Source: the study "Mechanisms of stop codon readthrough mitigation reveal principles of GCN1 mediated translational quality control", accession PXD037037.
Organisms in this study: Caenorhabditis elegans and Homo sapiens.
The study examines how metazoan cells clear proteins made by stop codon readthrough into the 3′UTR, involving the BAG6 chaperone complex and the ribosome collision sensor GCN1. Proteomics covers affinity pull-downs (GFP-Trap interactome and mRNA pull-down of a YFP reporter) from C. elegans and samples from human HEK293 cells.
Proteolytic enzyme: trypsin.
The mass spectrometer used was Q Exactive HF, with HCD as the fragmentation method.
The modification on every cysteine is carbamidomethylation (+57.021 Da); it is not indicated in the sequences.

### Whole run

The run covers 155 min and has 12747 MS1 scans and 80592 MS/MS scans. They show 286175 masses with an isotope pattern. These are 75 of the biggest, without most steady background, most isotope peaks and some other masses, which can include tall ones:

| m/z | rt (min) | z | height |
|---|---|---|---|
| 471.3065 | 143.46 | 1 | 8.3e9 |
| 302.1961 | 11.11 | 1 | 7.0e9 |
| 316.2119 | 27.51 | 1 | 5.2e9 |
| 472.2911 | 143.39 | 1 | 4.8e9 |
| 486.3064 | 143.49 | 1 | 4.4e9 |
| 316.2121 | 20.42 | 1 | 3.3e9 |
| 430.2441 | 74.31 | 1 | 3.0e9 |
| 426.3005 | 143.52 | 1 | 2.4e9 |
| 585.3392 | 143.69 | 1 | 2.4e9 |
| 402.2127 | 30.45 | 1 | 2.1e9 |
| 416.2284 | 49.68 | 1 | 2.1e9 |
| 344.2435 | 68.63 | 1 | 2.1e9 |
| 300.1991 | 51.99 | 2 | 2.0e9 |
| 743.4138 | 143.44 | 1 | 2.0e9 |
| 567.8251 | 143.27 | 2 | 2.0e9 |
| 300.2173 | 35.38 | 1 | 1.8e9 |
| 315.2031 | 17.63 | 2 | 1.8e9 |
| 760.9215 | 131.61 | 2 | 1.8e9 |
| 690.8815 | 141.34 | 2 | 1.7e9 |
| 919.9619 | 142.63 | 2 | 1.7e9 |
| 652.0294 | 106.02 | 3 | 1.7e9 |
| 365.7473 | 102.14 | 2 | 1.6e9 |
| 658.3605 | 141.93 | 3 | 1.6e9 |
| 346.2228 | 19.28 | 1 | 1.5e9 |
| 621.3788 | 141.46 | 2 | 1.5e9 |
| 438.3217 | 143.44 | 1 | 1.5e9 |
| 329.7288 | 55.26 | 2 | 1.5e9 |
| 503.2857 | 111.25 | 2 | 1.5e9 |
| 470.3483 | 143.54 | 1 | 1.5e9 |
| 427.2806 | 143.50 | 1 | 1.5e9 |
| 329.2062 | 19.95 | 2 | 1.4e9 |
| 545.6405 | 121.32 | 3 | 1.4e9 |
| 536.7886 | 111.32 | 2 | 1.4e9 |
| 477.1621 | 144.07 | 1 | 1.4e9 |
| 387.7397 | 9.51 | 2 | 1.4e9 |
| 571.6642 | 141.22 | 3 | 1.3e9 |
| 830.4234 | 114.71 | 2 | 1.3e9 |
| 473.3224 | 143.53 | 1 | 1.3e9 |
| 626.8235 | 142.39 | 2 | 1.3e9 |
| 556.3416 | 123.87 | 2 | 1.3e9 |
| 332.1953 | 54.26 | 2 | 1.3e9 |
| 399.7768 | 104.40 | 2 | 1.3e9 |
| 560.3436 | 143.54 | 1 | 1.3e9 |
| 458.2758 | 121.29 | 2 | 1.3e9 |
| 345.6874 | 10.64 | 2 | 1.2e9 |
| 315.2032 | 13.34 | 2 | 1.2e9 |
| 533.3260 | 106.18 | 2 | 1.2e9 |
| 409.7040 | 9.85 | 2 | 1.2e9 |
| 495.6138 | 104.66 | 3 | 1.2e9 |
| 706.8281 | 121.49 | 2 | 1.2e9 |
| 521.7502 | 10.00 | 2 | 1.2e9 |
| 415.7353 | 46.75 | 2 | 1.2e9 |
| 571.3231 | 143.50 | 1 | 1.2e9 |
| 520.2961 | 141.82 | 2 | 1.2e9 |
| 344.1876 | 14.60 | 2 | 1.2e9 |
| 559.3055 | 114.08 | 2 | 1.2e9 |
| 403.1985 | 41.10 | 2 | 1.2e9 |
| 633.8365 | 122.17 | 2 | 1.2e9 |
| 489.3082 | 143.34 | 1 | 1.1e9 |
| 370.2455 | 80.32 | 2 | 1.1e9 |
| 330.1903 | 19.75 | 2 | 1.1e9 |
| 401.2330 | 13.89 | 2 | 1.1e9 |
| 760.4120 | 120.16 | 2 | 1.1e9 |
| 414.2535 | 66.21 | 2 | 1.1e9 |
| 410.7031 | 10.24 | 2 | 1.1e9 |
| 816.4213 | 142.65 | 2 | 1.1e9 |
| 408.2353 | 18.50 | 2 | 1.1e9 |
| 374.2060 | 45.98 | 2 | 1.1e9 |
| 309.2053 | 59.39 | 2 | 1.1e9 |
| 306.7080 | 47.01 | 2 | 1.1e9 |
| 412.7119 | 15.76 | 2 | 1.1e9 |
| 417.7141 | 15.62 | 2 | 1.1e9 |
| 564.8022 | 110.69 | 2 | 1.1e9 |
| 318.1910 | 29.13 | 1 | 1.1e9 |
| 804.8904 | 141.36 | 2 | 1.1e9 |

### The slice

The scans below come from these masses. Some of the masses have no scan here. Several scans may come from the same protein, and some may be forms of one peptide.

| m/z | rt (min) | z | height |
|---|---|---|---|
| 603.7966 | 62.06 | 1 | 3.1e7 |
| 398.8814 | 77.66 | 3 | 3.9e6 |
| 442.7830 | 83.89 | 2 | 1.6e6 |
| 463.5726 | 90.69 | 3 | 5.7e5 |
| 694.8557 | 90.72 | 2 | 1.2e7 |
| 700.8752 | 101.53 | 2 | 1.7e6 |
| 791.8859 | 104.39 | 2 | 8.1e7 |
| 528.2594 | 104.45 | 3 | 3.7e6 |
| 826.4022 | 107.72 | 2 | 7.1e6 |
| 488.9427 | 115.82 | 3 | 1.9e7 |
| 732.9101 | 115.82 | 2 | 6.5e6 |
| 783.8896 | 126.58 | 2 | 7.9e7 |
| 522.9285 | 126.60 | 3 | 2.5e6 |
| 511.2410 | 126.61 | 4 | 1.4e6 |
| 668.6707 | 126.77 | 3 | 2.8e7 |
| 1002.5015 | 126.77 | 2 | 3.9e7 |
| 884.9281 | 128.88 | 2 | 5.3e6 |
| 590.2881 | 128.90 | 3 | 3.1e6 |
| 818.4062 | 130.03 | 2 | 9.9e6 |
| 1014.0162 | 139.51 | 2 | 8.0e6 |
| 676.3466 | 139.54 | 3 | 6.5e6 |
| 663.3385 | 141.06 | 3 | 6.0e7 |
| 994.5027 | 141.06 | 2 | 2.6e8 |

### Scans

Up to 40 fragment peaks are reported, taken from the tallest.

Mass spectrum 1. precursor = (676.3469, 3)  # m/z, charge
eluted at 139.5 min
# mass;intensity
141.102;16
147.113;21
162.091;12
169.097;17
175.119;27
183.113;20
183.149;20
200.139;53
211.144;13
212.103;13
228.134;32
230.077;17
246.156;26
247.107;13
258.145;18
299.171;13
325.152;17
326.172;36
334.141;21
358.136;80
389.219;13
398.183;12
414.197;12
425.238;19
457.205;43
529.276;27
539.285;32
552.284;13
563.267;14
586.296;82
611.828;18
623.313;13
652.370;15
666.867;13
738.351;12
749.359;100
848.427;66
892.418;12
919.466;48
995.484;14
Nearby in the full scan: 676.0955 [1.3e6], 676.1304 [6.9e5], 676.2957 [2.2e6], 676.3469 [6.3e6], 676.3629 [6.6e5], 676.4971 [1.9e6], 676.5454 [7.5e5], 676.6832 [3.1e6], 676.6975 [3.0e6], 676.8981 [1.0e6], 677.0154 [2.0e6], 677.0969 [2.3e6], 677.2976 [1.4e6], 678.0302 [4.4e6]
Peak labels: y1 (175.119) | y2 (246.156) | y5 (529.276) | y6 (586.296) | y7 (749.359) | y8 (848.427) | y9 (919.466) | b2 (230.077) | b3 (358.136) | b4 (457.205) | b9 (995.484) | int PL-CO (183.149) | int QV-CO (200.139) | int PL (211.144) | int GGP (212.103) | int QV (228.134) | int NLA (299.171) | int PLD (326.172) | int VPLD (425.238) | int PLDVN (539.285) | int PLDVNL (652.370)
Best candidate: NDQVPLDVNLAVYGGPEAR (confidence 99%)
Source protein: Electron transfer flavoprotein-ubiquinone oxidoreductase, mitochondrial (let-721, Q11190)

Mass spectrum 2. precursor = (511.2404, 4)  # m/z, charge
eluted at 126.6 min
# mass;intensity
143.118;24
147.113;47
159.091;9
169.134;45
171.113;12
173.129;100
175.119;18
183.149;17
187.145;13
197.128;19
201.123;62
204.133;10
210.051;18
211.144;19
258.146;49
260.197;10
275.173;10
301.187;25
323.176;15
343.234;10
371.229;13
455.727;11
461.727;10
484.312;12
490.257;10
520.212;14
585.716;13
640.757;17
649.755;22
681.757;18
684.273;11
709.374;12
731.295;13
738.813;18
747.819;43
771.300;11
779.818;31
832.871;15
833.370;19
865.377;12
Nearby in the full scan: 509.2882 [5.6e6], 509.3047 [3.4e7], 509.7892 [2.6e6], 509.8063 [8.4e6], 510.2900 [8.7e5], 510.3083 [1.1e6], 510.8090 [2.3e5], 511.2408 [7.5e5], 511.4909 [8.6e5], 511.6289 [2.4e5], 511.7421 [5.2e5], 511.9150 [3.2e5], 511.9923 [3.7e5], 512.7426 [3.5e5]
Peak labels: y1 (147.113) | y3 (275.173) | y5 (490.257) | y13++ (681.757) | y14++ (731.295) | y15++ (779.818) | b2 (201.123) | b4 (371.229) | b5 (484.312) | y3-NH3 (258.146) | y13-CH4SO++ (649.755) | y15-CH4SO++ (747.819) | y15-NH3++ (771.300) | a2 (173.129) | a4 (343.234) | int LG-CO (143.118) | int PV-CO (169.134) | int LG (171.113) | int LP-CO (183.149) | int PV (197.128) | int LP (211.144)
Best candidate: ISLGLPVGAVM(+15.99)NCADNTGAK and a calcium ion in place of two protons (+37.947 Da), position not fixed by the fragments (confidence 40%) / another sequence or form (confidence 60%)
Source protein: Large ribosomal subunit protein uL14 (rpl-23, P48158), if the peptide is right

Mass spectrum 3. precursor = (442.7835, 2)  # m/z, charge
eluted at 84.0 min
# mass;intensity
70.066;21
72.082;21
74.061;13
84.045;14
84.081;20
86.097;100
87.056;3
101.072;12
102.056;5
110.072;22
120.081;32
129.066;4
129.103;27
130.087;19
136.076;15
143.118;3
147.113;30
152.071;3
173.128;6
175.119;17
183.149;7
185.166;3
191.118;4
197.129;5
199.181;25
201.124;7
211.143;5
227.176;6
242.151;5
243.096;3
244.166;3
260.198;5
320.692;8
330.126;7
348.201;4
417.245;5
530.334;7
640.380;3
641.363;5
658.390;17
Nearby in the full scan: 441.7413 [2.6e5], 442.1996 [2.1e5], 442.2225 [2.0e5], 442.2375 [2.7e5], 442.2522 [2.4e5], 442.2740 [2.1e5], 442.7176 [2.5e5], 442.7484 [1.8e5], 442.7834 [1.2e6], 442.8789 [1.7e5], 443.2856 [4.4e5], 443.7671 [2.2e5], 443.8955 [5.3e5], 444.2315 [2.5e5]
Peak labels: y1 (175.119) | y3 (417.245) | y4 (530.334) | y5 (658.390) | b2 (227.176) | y5-H2O (640.380) | y5-NH3 (641.363) | y5-H2O++ (320.692) | a2 (199.181) | immonium E-H2O (84.045) | immonium L/I (86.097) | immonium Q (101.072) | immonium E (102.056)
Best candidate: LIQIIER (confidence 90%)
Source protein: Probable methylenetetrahydrofolate reductase (NADPH) (mthf-1, Q17693) (or a close relative)

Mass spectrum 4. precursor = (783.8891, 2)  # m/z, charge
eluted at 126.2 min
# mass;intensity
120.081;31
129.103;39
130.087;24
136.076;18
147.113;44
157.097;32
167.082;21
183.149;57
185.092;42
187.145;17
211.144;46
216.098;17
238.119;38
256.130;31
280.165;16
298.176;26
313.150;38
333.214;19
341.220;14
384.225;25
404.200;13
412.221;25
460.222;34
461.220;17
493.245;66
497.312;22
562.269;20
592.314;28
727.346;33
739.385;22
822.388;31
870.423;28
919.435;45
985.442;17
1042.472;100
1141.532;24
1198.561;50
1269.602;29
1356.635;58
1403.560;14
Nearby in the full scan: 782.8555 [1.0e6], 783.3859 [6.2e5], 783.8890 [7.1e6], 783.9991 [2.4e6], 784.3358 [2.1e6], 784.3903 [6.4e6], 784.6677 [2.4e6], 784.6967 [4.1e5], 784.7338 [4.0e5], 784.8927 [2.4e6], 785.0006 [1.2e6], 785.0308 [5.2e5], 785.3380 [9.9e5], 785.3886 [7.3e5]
Peak labels: y1 (147.113) | y3 (333.214) | y4 (493.245) | y5 (592.314) | y6 (739.385) | y7 (870.423) | y8 (985.442) | y9 (1042.472) | y10 (1141.532) | y11 (1198.561) | y12 (1269.602) | y13 (1356.635) | y14++ (727.346) | b2 (211.144) | b3 (298.176) | y1-H2O (129.103) | y1-NH3 (130.087) | y10-H2O++ (562.269) | b3-H2O (280.165) | a2 (183.149) | int GV (157.097) | int PS-H2O (167.082) | int PS (185.092) | int SAG (216.098) | int PSA-H2O (238.119) | int PSA (256.130) | int PSAG (313.150) | int PSAGV (412.221) | immonium F (120.081)
Best candidate: LPSAGVGDMFVCSVK (confidence 99%)
Source protein: Large ribosomal subunit protein uL14 (rpl-23, P48158)

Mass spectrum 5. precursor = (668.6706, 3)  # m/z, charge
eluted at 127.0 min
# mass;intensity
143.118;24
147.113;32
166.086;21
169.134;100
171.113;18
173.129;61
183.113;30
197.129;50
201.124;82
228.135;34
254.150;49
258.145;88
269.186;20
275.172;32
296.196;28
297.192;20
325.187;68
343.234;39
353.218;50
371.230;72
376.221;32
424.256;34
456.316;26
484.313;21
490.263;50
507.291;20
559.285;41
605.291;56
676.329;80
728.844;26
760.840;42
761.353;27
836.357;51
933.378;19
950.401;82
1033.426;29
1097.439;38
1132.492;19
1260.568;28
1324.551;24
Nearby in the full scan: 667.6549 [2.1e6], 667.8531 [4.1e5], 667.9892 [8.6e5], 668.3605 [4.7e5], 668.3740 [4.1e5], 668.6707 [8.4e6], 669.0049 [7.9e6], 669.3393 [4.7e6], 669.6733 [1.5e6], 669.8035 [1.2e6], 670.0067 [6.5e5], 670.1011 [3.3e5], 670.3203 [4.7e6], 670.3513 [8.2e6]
Peak labels: y1 (147.113) | y3 (275.172) | y4 (376.221) | y5 (490.263) | y6 (605.291) | y7 (676.329) | y8 (836.357) | y9 (950.401) | y10 (1097.439) | y13 (1324.551) | y15++ (760.840) | b2 (201.124) | b4 (371.230) | b5 (484.313) | y3-NH3 (258.145) | y9-NH3 (933.378) | y13-CH4SO (1260.568) | y15-CH4SO++ (728.844) | b2-H2O (183.113) | b3-H2O (296.196) | b4-H2O (353.218) | a2 (173.129) | a4 (343.234) | a5 (456.316) | int LG-CO (143.118) | int PV-CO (169.134) | int LG (171.113) | int PV (197.129) | int VGA (228.135) | int PVG (254.150) | int PVGA (325.187) | int PVGAV (424.256)
Best candidate: ISLGLPVGAVM(+15.99)NCADNTGAK (confidence 99%)
Source protein: Large ribosomal subunit protein uL14 (rpl-23, P48158)

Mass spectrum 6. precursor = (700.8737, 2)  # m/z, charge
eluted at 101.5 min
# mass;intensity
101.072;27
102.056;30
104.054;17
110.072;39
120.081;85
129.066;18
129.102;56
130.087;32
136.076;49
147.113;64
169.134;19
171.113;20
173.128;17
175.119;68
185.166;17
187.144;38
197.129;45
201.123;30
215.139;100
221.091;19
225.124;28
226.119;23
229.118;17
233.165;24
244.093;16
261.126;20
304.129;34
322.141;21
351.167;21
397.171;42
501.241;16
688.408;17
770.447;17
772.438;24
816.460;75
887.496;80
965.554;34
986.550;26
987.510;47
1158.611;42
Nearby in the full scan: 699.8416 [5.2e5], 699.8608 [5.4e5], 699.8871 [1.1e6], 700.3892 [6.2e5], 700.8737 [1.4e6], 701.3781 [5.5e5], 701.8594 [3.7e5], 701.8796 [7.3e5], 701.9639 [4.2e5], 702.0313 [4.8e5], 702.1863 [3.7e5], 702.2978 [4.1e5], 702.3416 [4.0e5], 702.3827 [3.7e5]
Peak labels: y1 (175.119) | y6 (688.408) | y8 (816.460) | y9 (887.496) | y12 (1158.611) | b2-H2O (225.124) | b4-H2O (397.171) | a1 (102.056) | a2 (215.139)
Best candidate: EIGDVAGAAEITVR (confidence 90%)
Source protein: Transcription initiation factor IIB (ttb-1, O16991)

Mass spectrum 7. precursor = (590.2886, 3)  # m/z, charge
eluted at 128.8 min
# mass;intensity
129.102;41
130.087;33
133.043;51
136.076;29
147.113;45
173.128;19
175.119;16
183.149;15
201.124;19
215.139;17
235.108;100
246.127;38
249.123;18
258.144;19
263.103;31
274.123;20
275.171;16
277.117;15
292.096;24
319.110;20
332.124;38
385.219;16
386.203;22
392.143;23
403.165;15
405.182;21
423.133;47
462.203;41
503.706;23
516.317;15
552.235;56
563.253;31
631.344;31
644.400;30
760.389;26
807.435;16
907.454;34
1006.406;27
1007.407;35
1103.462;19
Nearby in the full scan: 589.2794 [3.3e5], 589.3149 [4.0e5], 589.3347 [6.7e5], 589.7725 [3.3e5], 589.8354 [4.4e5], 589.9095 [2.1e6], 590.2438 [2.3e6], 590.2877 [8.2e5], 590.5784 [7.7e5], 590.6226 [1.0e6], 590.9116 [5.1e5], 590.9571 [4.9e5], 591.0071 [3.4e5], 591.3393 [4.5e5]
Peak labels: y1 (147.113) | y2 (275.171) | y4 (516.317) | y5 (631.344) | y6 (760.389) | y7 (907.454) | b3 (292.096) | b5 (462.203) | y1-H2O (129.102) | y1-NH3 (130.087) | y2-NH3 (258.144) | y3-H2O (385.219) | y3-NH3 (386.203) | int FED (392.143)
Best candidate: SGM(+15.99)VAAESIFEDIQQK (confidence 99%)
Source protein: Electron transfer flavoprotein-ubiquinone oxidoreductase, mitochondrial (let-721, Q11190)

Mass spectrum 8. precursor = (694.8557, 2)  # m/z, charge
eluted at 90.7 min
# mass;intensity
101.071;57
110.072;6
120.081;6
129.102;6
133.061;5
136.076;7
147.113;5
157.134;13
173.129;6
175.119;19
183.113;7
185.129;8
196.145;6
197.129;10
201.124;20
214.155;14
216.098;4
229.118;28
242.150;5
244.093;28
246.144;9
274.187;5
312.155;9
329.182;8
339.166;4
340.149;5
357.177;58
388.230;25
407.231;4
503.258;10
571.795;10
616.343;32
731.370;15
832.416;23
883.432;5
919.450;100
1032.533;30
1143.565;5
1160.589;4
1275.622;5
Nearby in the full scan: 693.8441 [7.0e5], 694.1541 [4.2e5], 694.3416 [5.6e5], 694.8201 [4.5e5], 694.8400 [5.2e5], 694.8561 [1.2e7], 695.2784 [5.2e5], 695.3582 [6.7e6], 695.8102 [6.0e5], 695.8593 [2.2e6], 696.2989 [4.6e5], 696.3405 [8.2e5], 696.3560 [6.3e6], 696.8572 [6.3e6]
Peak labels: y1 (175.119) | y2 (274.187) | y3 (388.230) | y4 (503.258) | y5 (616.343) | y6 (731.370) | y7 (832.416) | y8 (919.450) | y9 (1032.533) | y10 (1160.589) | y11 (1275.622) | b2 (229.118) | b3 (357.177) | y10-NH3 (1143.565) | y10-H2O++ (571.795) | b3-H2O (339.166) | b3-NH3 (340.149) | a2 (201.124) | a3 (329.182) | int QI-CO (214.155) | int DQ-CO (216.098) | int QI (242.150) | int DQ (244.093) | immonium Q (101.071)
Best candidate: LDQISTDLN(+0.98)NVR (confidence 95%)
Source protein: Oligomycin sensitivity conferral protein (atp-3, Q7JNG1)

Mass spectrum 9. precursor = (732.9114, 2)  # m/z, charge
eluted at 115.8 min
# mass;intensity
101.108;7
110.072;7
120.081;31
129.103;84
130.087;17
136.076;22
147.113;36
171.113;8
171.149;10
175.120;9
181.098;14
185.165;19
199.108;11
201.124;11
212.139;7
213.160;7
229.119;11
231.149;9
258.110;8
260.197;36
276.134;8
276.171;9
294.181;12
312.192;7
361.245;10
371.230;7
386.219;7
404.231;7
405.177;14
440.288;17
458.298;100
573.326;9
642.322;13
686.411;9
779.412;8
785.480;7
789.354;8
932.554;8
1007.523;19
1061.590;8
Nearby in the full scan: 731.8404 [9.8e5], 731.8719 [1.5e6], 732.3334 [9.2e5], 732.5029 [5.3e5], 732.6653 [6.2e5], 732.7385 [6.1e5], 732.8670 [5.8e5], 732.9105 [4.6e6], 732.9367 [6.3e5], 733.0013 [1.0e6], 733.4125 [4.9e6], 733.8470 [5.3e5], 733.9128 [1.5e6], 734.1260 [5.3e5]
Peak labels: y1 (147.113) | y2 (260.197) | y3 (361.245) | y4 (458.298) | y5 (573.326) | y6 (686.411) | y7 (785.480) | y8 (932.554) | y9 (1061.590) | b2 (276.171) | b3 (404.231) | b6 (779.412) | b8 (1007.523) | y1-H2O (129.103) | y1-NH3 (130.087) | y4-H2O (440.288) | b3-H2O (386.219) | a1 (101.108) | int PT-CO (171.113) | int PT-H2O (181.098) | int VL-CO (185.165) | int PT (199.108) | int LD-CO (201.124) | int VL (213.160) | int LD (229.119) | int QE (258.110) | int FQ (276.134) | int PTL-H2O (294.181) | int PTL (312.192) | int FQE (405.177) | immonium F (120.081)
Best candidate: KFQEFVLDPTLK (confidence 99%)
Source protein: Oligomycin sensitivity conferral protein (atp-3, Q7JNG1)

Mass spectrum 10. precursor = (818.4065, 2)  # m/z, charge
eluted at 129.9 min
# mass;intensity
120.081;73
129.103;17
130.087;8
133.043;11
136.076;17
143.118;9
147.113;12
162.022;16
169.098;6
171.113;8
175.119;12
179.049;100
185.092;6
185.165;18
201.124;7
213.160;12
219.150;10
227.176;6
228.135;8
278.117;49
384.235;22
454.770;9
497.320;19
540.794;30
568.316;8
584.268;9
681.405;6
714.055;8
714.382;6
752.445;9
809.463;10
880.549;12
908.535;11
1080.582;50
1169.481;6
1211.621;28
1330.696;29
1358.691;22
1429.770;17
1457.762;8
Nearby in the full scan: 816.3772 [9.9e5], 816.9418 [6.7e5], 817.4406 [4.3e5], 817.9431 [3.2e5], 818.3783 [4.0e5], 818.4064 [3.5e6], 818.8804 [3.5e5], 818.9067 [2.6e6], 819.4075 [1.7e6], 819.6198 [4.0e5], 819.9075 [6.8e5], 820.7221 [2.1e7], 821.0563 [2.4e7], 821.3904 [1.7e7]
Peak labels: y1 (179.049) | y2 (278.117) | b2 (228.135) | b3 (384.235) | b4 (497.320) | b6 (681.405) | b7 (752.445) | b8 (809.463) | b9 (908.535) | b9++ (454.770) | b11 (1080.582) | b11++ (540.794) | b12 (1211.621) | b13 (1358.691) | b14 (1457.762) | a13 (1330.696) | a14 (1429.770) | int PS (185.092) | immonium F (120.081) | immonium C(cam) (133.043)
Best candidate: LNRLPSAGVGDMFVC (confidence 99%)
Source protein: Large ribosomal subunit protein uL14 (rpl-23, P48158)

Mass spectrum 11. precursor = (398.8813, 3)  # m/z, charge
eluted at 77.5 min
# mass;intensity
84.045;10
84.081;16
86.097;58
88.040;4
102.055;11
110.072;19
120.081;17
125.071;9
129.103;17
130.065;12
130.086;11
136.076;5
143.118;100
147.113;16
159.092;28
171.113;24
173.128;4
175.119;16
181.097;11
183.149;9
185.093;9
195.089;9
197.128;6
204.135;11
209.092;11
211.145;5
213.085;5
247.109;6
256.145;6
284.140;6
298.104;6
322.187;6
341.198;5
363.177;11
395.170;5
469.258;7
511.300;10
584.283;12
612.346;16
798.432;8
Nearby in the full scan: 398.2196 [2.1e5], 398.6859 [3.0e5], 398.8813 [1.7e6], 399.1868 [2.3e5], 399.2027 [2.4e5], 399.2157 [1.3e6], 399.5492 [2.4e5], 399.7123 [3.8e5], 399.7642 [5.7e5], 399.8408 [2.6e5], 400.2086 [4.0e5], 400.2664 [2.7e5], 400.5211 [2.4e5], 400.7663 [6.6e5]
Peak labels: y1 (147.113) | y2 (204.135) | y3 (341.198) | y5 (511.300) | y6 (612.346) | y7 (798.432) | b2 (171.113) | y1-H2O (129.103) | y1-NH3 (130.086) | a2 (143.118) | int GH (195.089) | int PW-CO (256.145) | int PW (284.140) | immonium E-H2O (84.045) | immonium K-NH3 (84.081) | immonium L/I (86.097) | immonium E (102.055) | immonium H (110.072) | immonium W (159.092)
Best candidate: GIEPWTLGHGK (confidence 99%)
Source protein: Electron transfer flavoprotein-ubiquinone oxidoreductase, mitochondrial (let-721, Q11190)

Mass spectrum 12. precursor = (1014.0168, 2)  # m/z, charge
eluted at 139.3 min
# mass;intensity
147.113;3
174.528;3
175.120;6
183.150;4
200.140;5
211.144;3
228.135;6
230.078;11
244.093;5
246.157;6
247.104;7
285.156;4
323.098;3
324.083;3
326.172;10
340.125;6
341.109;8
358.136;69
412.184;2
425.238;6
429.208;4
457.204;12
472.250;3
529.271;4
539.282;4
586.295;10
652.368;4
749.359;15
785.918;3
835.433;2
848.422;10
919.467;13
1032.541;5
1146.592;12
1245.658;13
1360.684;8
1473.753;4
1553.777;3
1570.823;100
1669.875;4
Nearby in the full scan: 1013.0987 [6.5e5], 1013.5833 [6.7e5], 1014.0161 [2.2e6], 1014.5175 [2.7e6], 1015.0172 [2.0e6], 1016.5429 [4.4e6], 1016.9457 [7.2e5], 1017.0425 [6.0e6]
Same neutral mass as scan 1, at another charge and at about the same time. Shared peaks include scan 1's b4, y1, y2, y5, y6, y7, y8 and y9.
Peak labels: y1 (175.120) | y2 (246.157) | y4 (472.250) | y5 (529.271) | y6 (586.295) | y7 (749.359) | y8 (848.422) | y9 (919.467) | y10 (1032.541) | y11 (1146.592) | y12 (1245.658) | y13 (1360.684) | y14 (1473.753) | y15 (1570.823) | y15++ (785.918) | y16 (1669.875) | y16++ (835.433) | b2 (230.078) | b3 (358.136) | b4 (457.204) | y15-NH3 (1553.777) | b3-H2O (340.125) | b3-NH3 (341.109) | a4 (429.208) | int PL-CO (183.150) | int QV-CO (200.140) | int PL (211.144) | int QV (228.135) | int DQ (244.093) | int PLD (326.172) | int VPLD (425.238) | int PLDVN (539.282) | int PLDVNL (652.368)
Best candidate: NDQVPLDVNLAVYGGPEAR (confidence 99%)
Source protein: Electron transfer flavoprotein-ubiquinone oxidoreductase, mitochondrial (let-721, Q11190)

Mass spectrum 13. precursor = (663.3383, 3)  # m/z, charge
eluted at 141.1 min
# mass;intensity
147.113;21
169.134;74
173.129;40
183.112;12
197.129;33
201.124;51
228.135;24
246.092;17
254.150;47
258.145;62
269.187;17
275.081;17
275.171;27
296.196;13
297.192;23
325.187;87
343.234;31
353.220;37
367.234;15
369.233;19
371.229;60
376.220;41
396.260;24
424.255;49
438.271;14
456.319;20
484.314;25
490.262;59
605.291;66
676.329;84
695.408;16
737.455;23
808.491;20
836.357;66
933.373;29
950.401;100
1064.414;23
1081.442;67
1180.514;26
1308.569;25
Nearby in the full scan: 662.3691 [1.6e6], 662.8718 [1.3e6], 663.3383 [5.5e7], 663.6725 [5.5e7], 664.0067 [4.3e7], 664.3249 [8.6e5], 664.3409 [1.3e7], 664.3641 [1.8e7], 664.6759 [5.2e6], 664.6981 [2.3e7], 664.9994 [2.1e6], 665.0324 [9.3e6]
Compared with scan 5, this peptide measures about 16.00 Da lighter. Shared peaks include that scan's y1, y3, y4, y5, y6, y7, y8 and y9. Moved by the same mass: scan 5's y10 to 1081.442, y13 to 1308.569.
Peak labels: y1 (147.113) | y3 (275.171) | y4 (376.220) | y5 (490.262) | y6 (605.291) | y7 (676.329) | y8 (836.357) | y9 (950.401) | y10 (1081.442) | y11 (1180.514) | y13 (1308.569) | b2 (201.124) | b4 (371.229) | b5 (484.314) | b8 (737.455) | b9 (808.491) | y3-NH3 (258.145) | y9-NH3 (933.373) | y10-NH3 (1064.414) | b2-H2O (183.112) | b3-H2O (296.196) | b4-H2O (353.220) | a2 (173.129) | a4 (343.234) | a5 (456.319) | int PV-CO (169.134) | int PV (197.129) | int VGA (228.135) | int MN (246.092) | int PVG (254.150) | int NC (275.081) | int PVGA (325.187) | int GLPV (367.234) | int PVGAV (424.255)
Best candidate: ISLGLPVGAVMNCADNTGAK (confidence 99%)
Source protein: Large ribosomal subunit protein uL14 (rpl-23, P48158)

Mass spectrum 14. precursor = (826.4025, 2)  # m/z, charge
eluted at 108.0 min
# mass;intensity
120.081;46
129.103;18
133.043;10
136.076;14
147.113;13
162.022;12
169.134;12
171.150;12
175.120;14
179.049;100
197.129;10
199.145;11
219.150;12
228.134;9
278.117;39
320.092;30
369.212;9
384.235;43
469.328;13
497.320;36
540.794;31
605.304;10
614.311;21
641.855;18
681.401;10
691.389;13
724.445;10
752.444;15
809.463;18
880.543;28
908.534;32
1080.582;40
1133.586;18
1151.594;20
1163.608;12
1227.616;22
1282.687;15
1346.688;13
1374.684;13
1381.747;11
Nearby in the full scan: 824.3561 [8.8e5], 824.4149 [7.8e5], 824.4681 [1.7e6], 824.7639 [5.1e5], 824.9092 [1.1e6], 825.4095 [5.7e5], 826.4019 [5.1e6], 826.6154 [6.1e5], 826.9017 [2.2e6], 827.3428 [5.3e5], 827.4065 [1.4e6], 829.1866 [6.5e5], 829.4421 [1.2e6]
Against scan 10, this peptide measures about 15.99 Da heavier. Recurring here: that scan's b6, b7, b8, b9, b11, b11++, y1 and y2. Shifted by that mass: scan 10's b12 to 1227.616, b13 to 1374.684.
Peak labels: y1 (179.049) | y2 (278.117) | b2 (228.134) | b3 (384.235) | b4 (497.320) | b6 (681.401) | b7 (752.444) | b8 (809.463) | b9 (908.534) | b11 (1080.582) | b11++ (540.794) | b12 (1227.616) | b12++ (614.311) | b13 (1374.684) | b12-H2O++ (605.304) | a4 (469.328) | a7 (724.445) | a13 (1346.688) | int GDM(+15.99) (320.092) | int LPSA (369.212) | immonium F (120.081) | immonium C(cam) (133.043)
Best candidate: LNRLPSAGVGDM(+15.99)FVC (confidence 99%)
Source protein: Large ribosomal subunit protein uL14 (rpl-23, P48158)

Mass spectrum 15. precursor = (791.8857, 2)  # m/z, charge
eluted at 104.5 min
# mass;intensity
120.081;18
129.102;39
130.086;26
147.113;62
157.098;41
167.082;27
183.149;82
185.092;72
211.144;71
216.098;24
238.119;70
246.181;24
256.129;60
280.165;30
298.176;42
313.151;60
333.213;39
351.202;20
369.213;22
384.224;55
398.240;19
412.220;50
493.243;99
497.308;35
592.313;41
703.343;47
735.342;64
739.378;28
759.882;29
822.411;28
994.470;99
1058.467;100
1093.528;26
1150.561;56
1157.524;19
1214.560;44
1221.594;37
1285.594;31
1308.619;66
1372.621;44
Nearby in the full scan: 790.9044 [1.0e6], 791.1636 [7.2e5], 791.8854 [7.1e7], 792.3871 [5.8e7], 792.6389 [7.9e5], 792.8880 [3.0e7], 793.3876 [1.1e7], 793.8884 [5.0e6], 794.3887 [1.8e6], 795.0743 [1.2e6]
Against scan 4, this peptide measures about 15.99 Da heavier. The peaks in common include that scan's b2, b3, y1, y3, y4, y5 and y6. Moved by the same mass: that scan's y9 to 1058.467, y10 to 1157.524, y11 to 1214.560, y12 to 1285.594, y13 to 1372.621.
Peak labels: y1 (147.113) | y2 (246.181) | y3 (333.213) | y4 (493.243) | y5 (592.313) | y6 (739.378) | y9 (1058.467) | y10 (1157.524) | y11 (1214.560) | y12 (1285.594) | y13 (1372.621) | y14++ (735.342) | b2 (211.144) | b3 (298.176) | b4 (369.213) | y1-H2O (129.102) | y1-NH3 (130.086) | y9-CH4SO (994.470) | y10-CH4SO (1093.528) | y11-CH4SO (1150.561) | y12-CH4SO (1221.594) | y13-CH4SO (1308.619) | y14-CH4SO++ (703.343) | b3-H2O (280.165) | b4-H2O (351.202) | a2 (183.149) | precursor-CH4SO++ (759.882) | int GV (157.098) | int PS-H2O (167.082) | int PS (185.092) | int SAG (216.098) | int PSA-H2O (238.119) | int PSA (256.129) | int PSAG (313.151) | int PSAGV (412.220) | immonium F (120.081)
Best candidate: LPSAGVGDM(+15.99)FVCSVK (confidence 99%)
Source protein: Large ribosomal subunit protein uL14 (rpl-23, P48158)

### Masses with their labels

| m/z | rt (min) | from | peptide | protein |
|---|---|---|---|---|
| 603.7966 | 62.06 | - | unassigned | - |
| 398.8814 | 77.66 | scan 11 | GIEPWTLGHGK | let-721 |
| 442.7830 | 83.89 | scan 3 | LIQIIER | mthf-1 (or a close relative) |
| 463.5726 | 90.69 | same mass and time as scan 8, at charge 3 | LDQISTDLN(+0.98)NVR | atp-3 |
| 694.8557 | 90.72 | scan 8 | LDQISTDLN(+0.98)NVR | atp-3 |
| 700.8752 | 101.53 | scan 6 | EIGDVAGAAEITVR | ttb-1 |
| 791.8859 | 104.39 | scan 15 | LPSAGVGDM(+15.99)FVCSVK | rpl-23 |
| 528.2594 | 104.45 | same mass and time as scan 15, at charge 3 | LPSAGVGDM(+15.99)FVCSVK | rpl-23 |
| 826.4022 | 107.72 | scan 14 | LNRLPSAGVGDM(+15.99)FVC | rpl-23 |
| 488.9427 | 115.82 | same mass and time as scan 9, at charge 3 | KFQEFVLDPTLK | atp-3 |
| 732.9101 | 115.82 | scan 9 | KFQEFVLDPTLK | atp-3 |
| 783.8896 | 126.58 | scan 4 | LPSAGVGDMFVCSVK | rpl-23 |
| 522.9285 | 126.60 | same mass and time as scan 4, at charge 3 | LPSAGVGDMFVCSVK | rpl-23 |
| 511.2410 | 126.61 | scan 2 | ISLGLPVGAVM(+15.99)NCADNTGAK + a calcium ion in place of two protons (+37.947 Da) (site open) (only a guess) | rpl-23, if the peptide is right |
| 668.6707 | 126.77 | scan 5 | ISLGLPVGAVM(+15.99)NCADNTGAK | rpl-23 |
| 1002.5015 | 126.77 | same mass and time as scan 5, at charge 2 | ISLGLPVGAVM(+15.99)NCADNTGAK | rpl-23 |
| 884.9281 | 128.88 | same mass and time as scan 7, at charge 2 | SGM(+15.99)VAAESIFEDIQQK | let-721 |
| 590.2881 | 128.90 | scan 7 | SGM(+15.99)VAAESIFEDIQQK | let-721 |
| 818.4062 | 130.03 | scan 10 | LNRLPSAGVGDMFVC | rpl-23 |
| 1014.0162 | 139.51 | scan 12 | NDQVPLDVNLAVYGGPEAR | let-721 |
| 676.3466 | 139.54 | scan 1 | NDQVPLDVNLAVYGGPEAR | let-721 |
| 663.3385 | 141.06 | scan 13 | ISLGLPVGAVMNCADNTGAK | rpl-23 |
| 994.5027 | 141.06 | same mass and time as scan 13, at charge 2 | ISLGLPVGAVMNCADNTGAK | rpl-23 |

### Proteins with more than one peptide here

- Scans 1, 7, 11 and 12: 3 peptides of Electron transfer flavoprotein-ubiquinone oxidoreductase, mitochondrial (let-721, Q11190). These scans cover residues 387-402, 459-469 and 520-538 of its 597 residues.
- Scans 4, 5, 10, 13, 14 and 15: 3 peptides of Large ribosomal subunit protein uL14 (rpl-23, P48158). These scans cover residues 16-35 and 49-66 of its 140 residues. Scan 2 may belong here too.
- Scans 8 and 9: 2 peptides of Oligomycin sensitivity conferral protein (atp-3, Q7JNG1). These scans cover residues 69-80 and 88-99 of its 228 residues.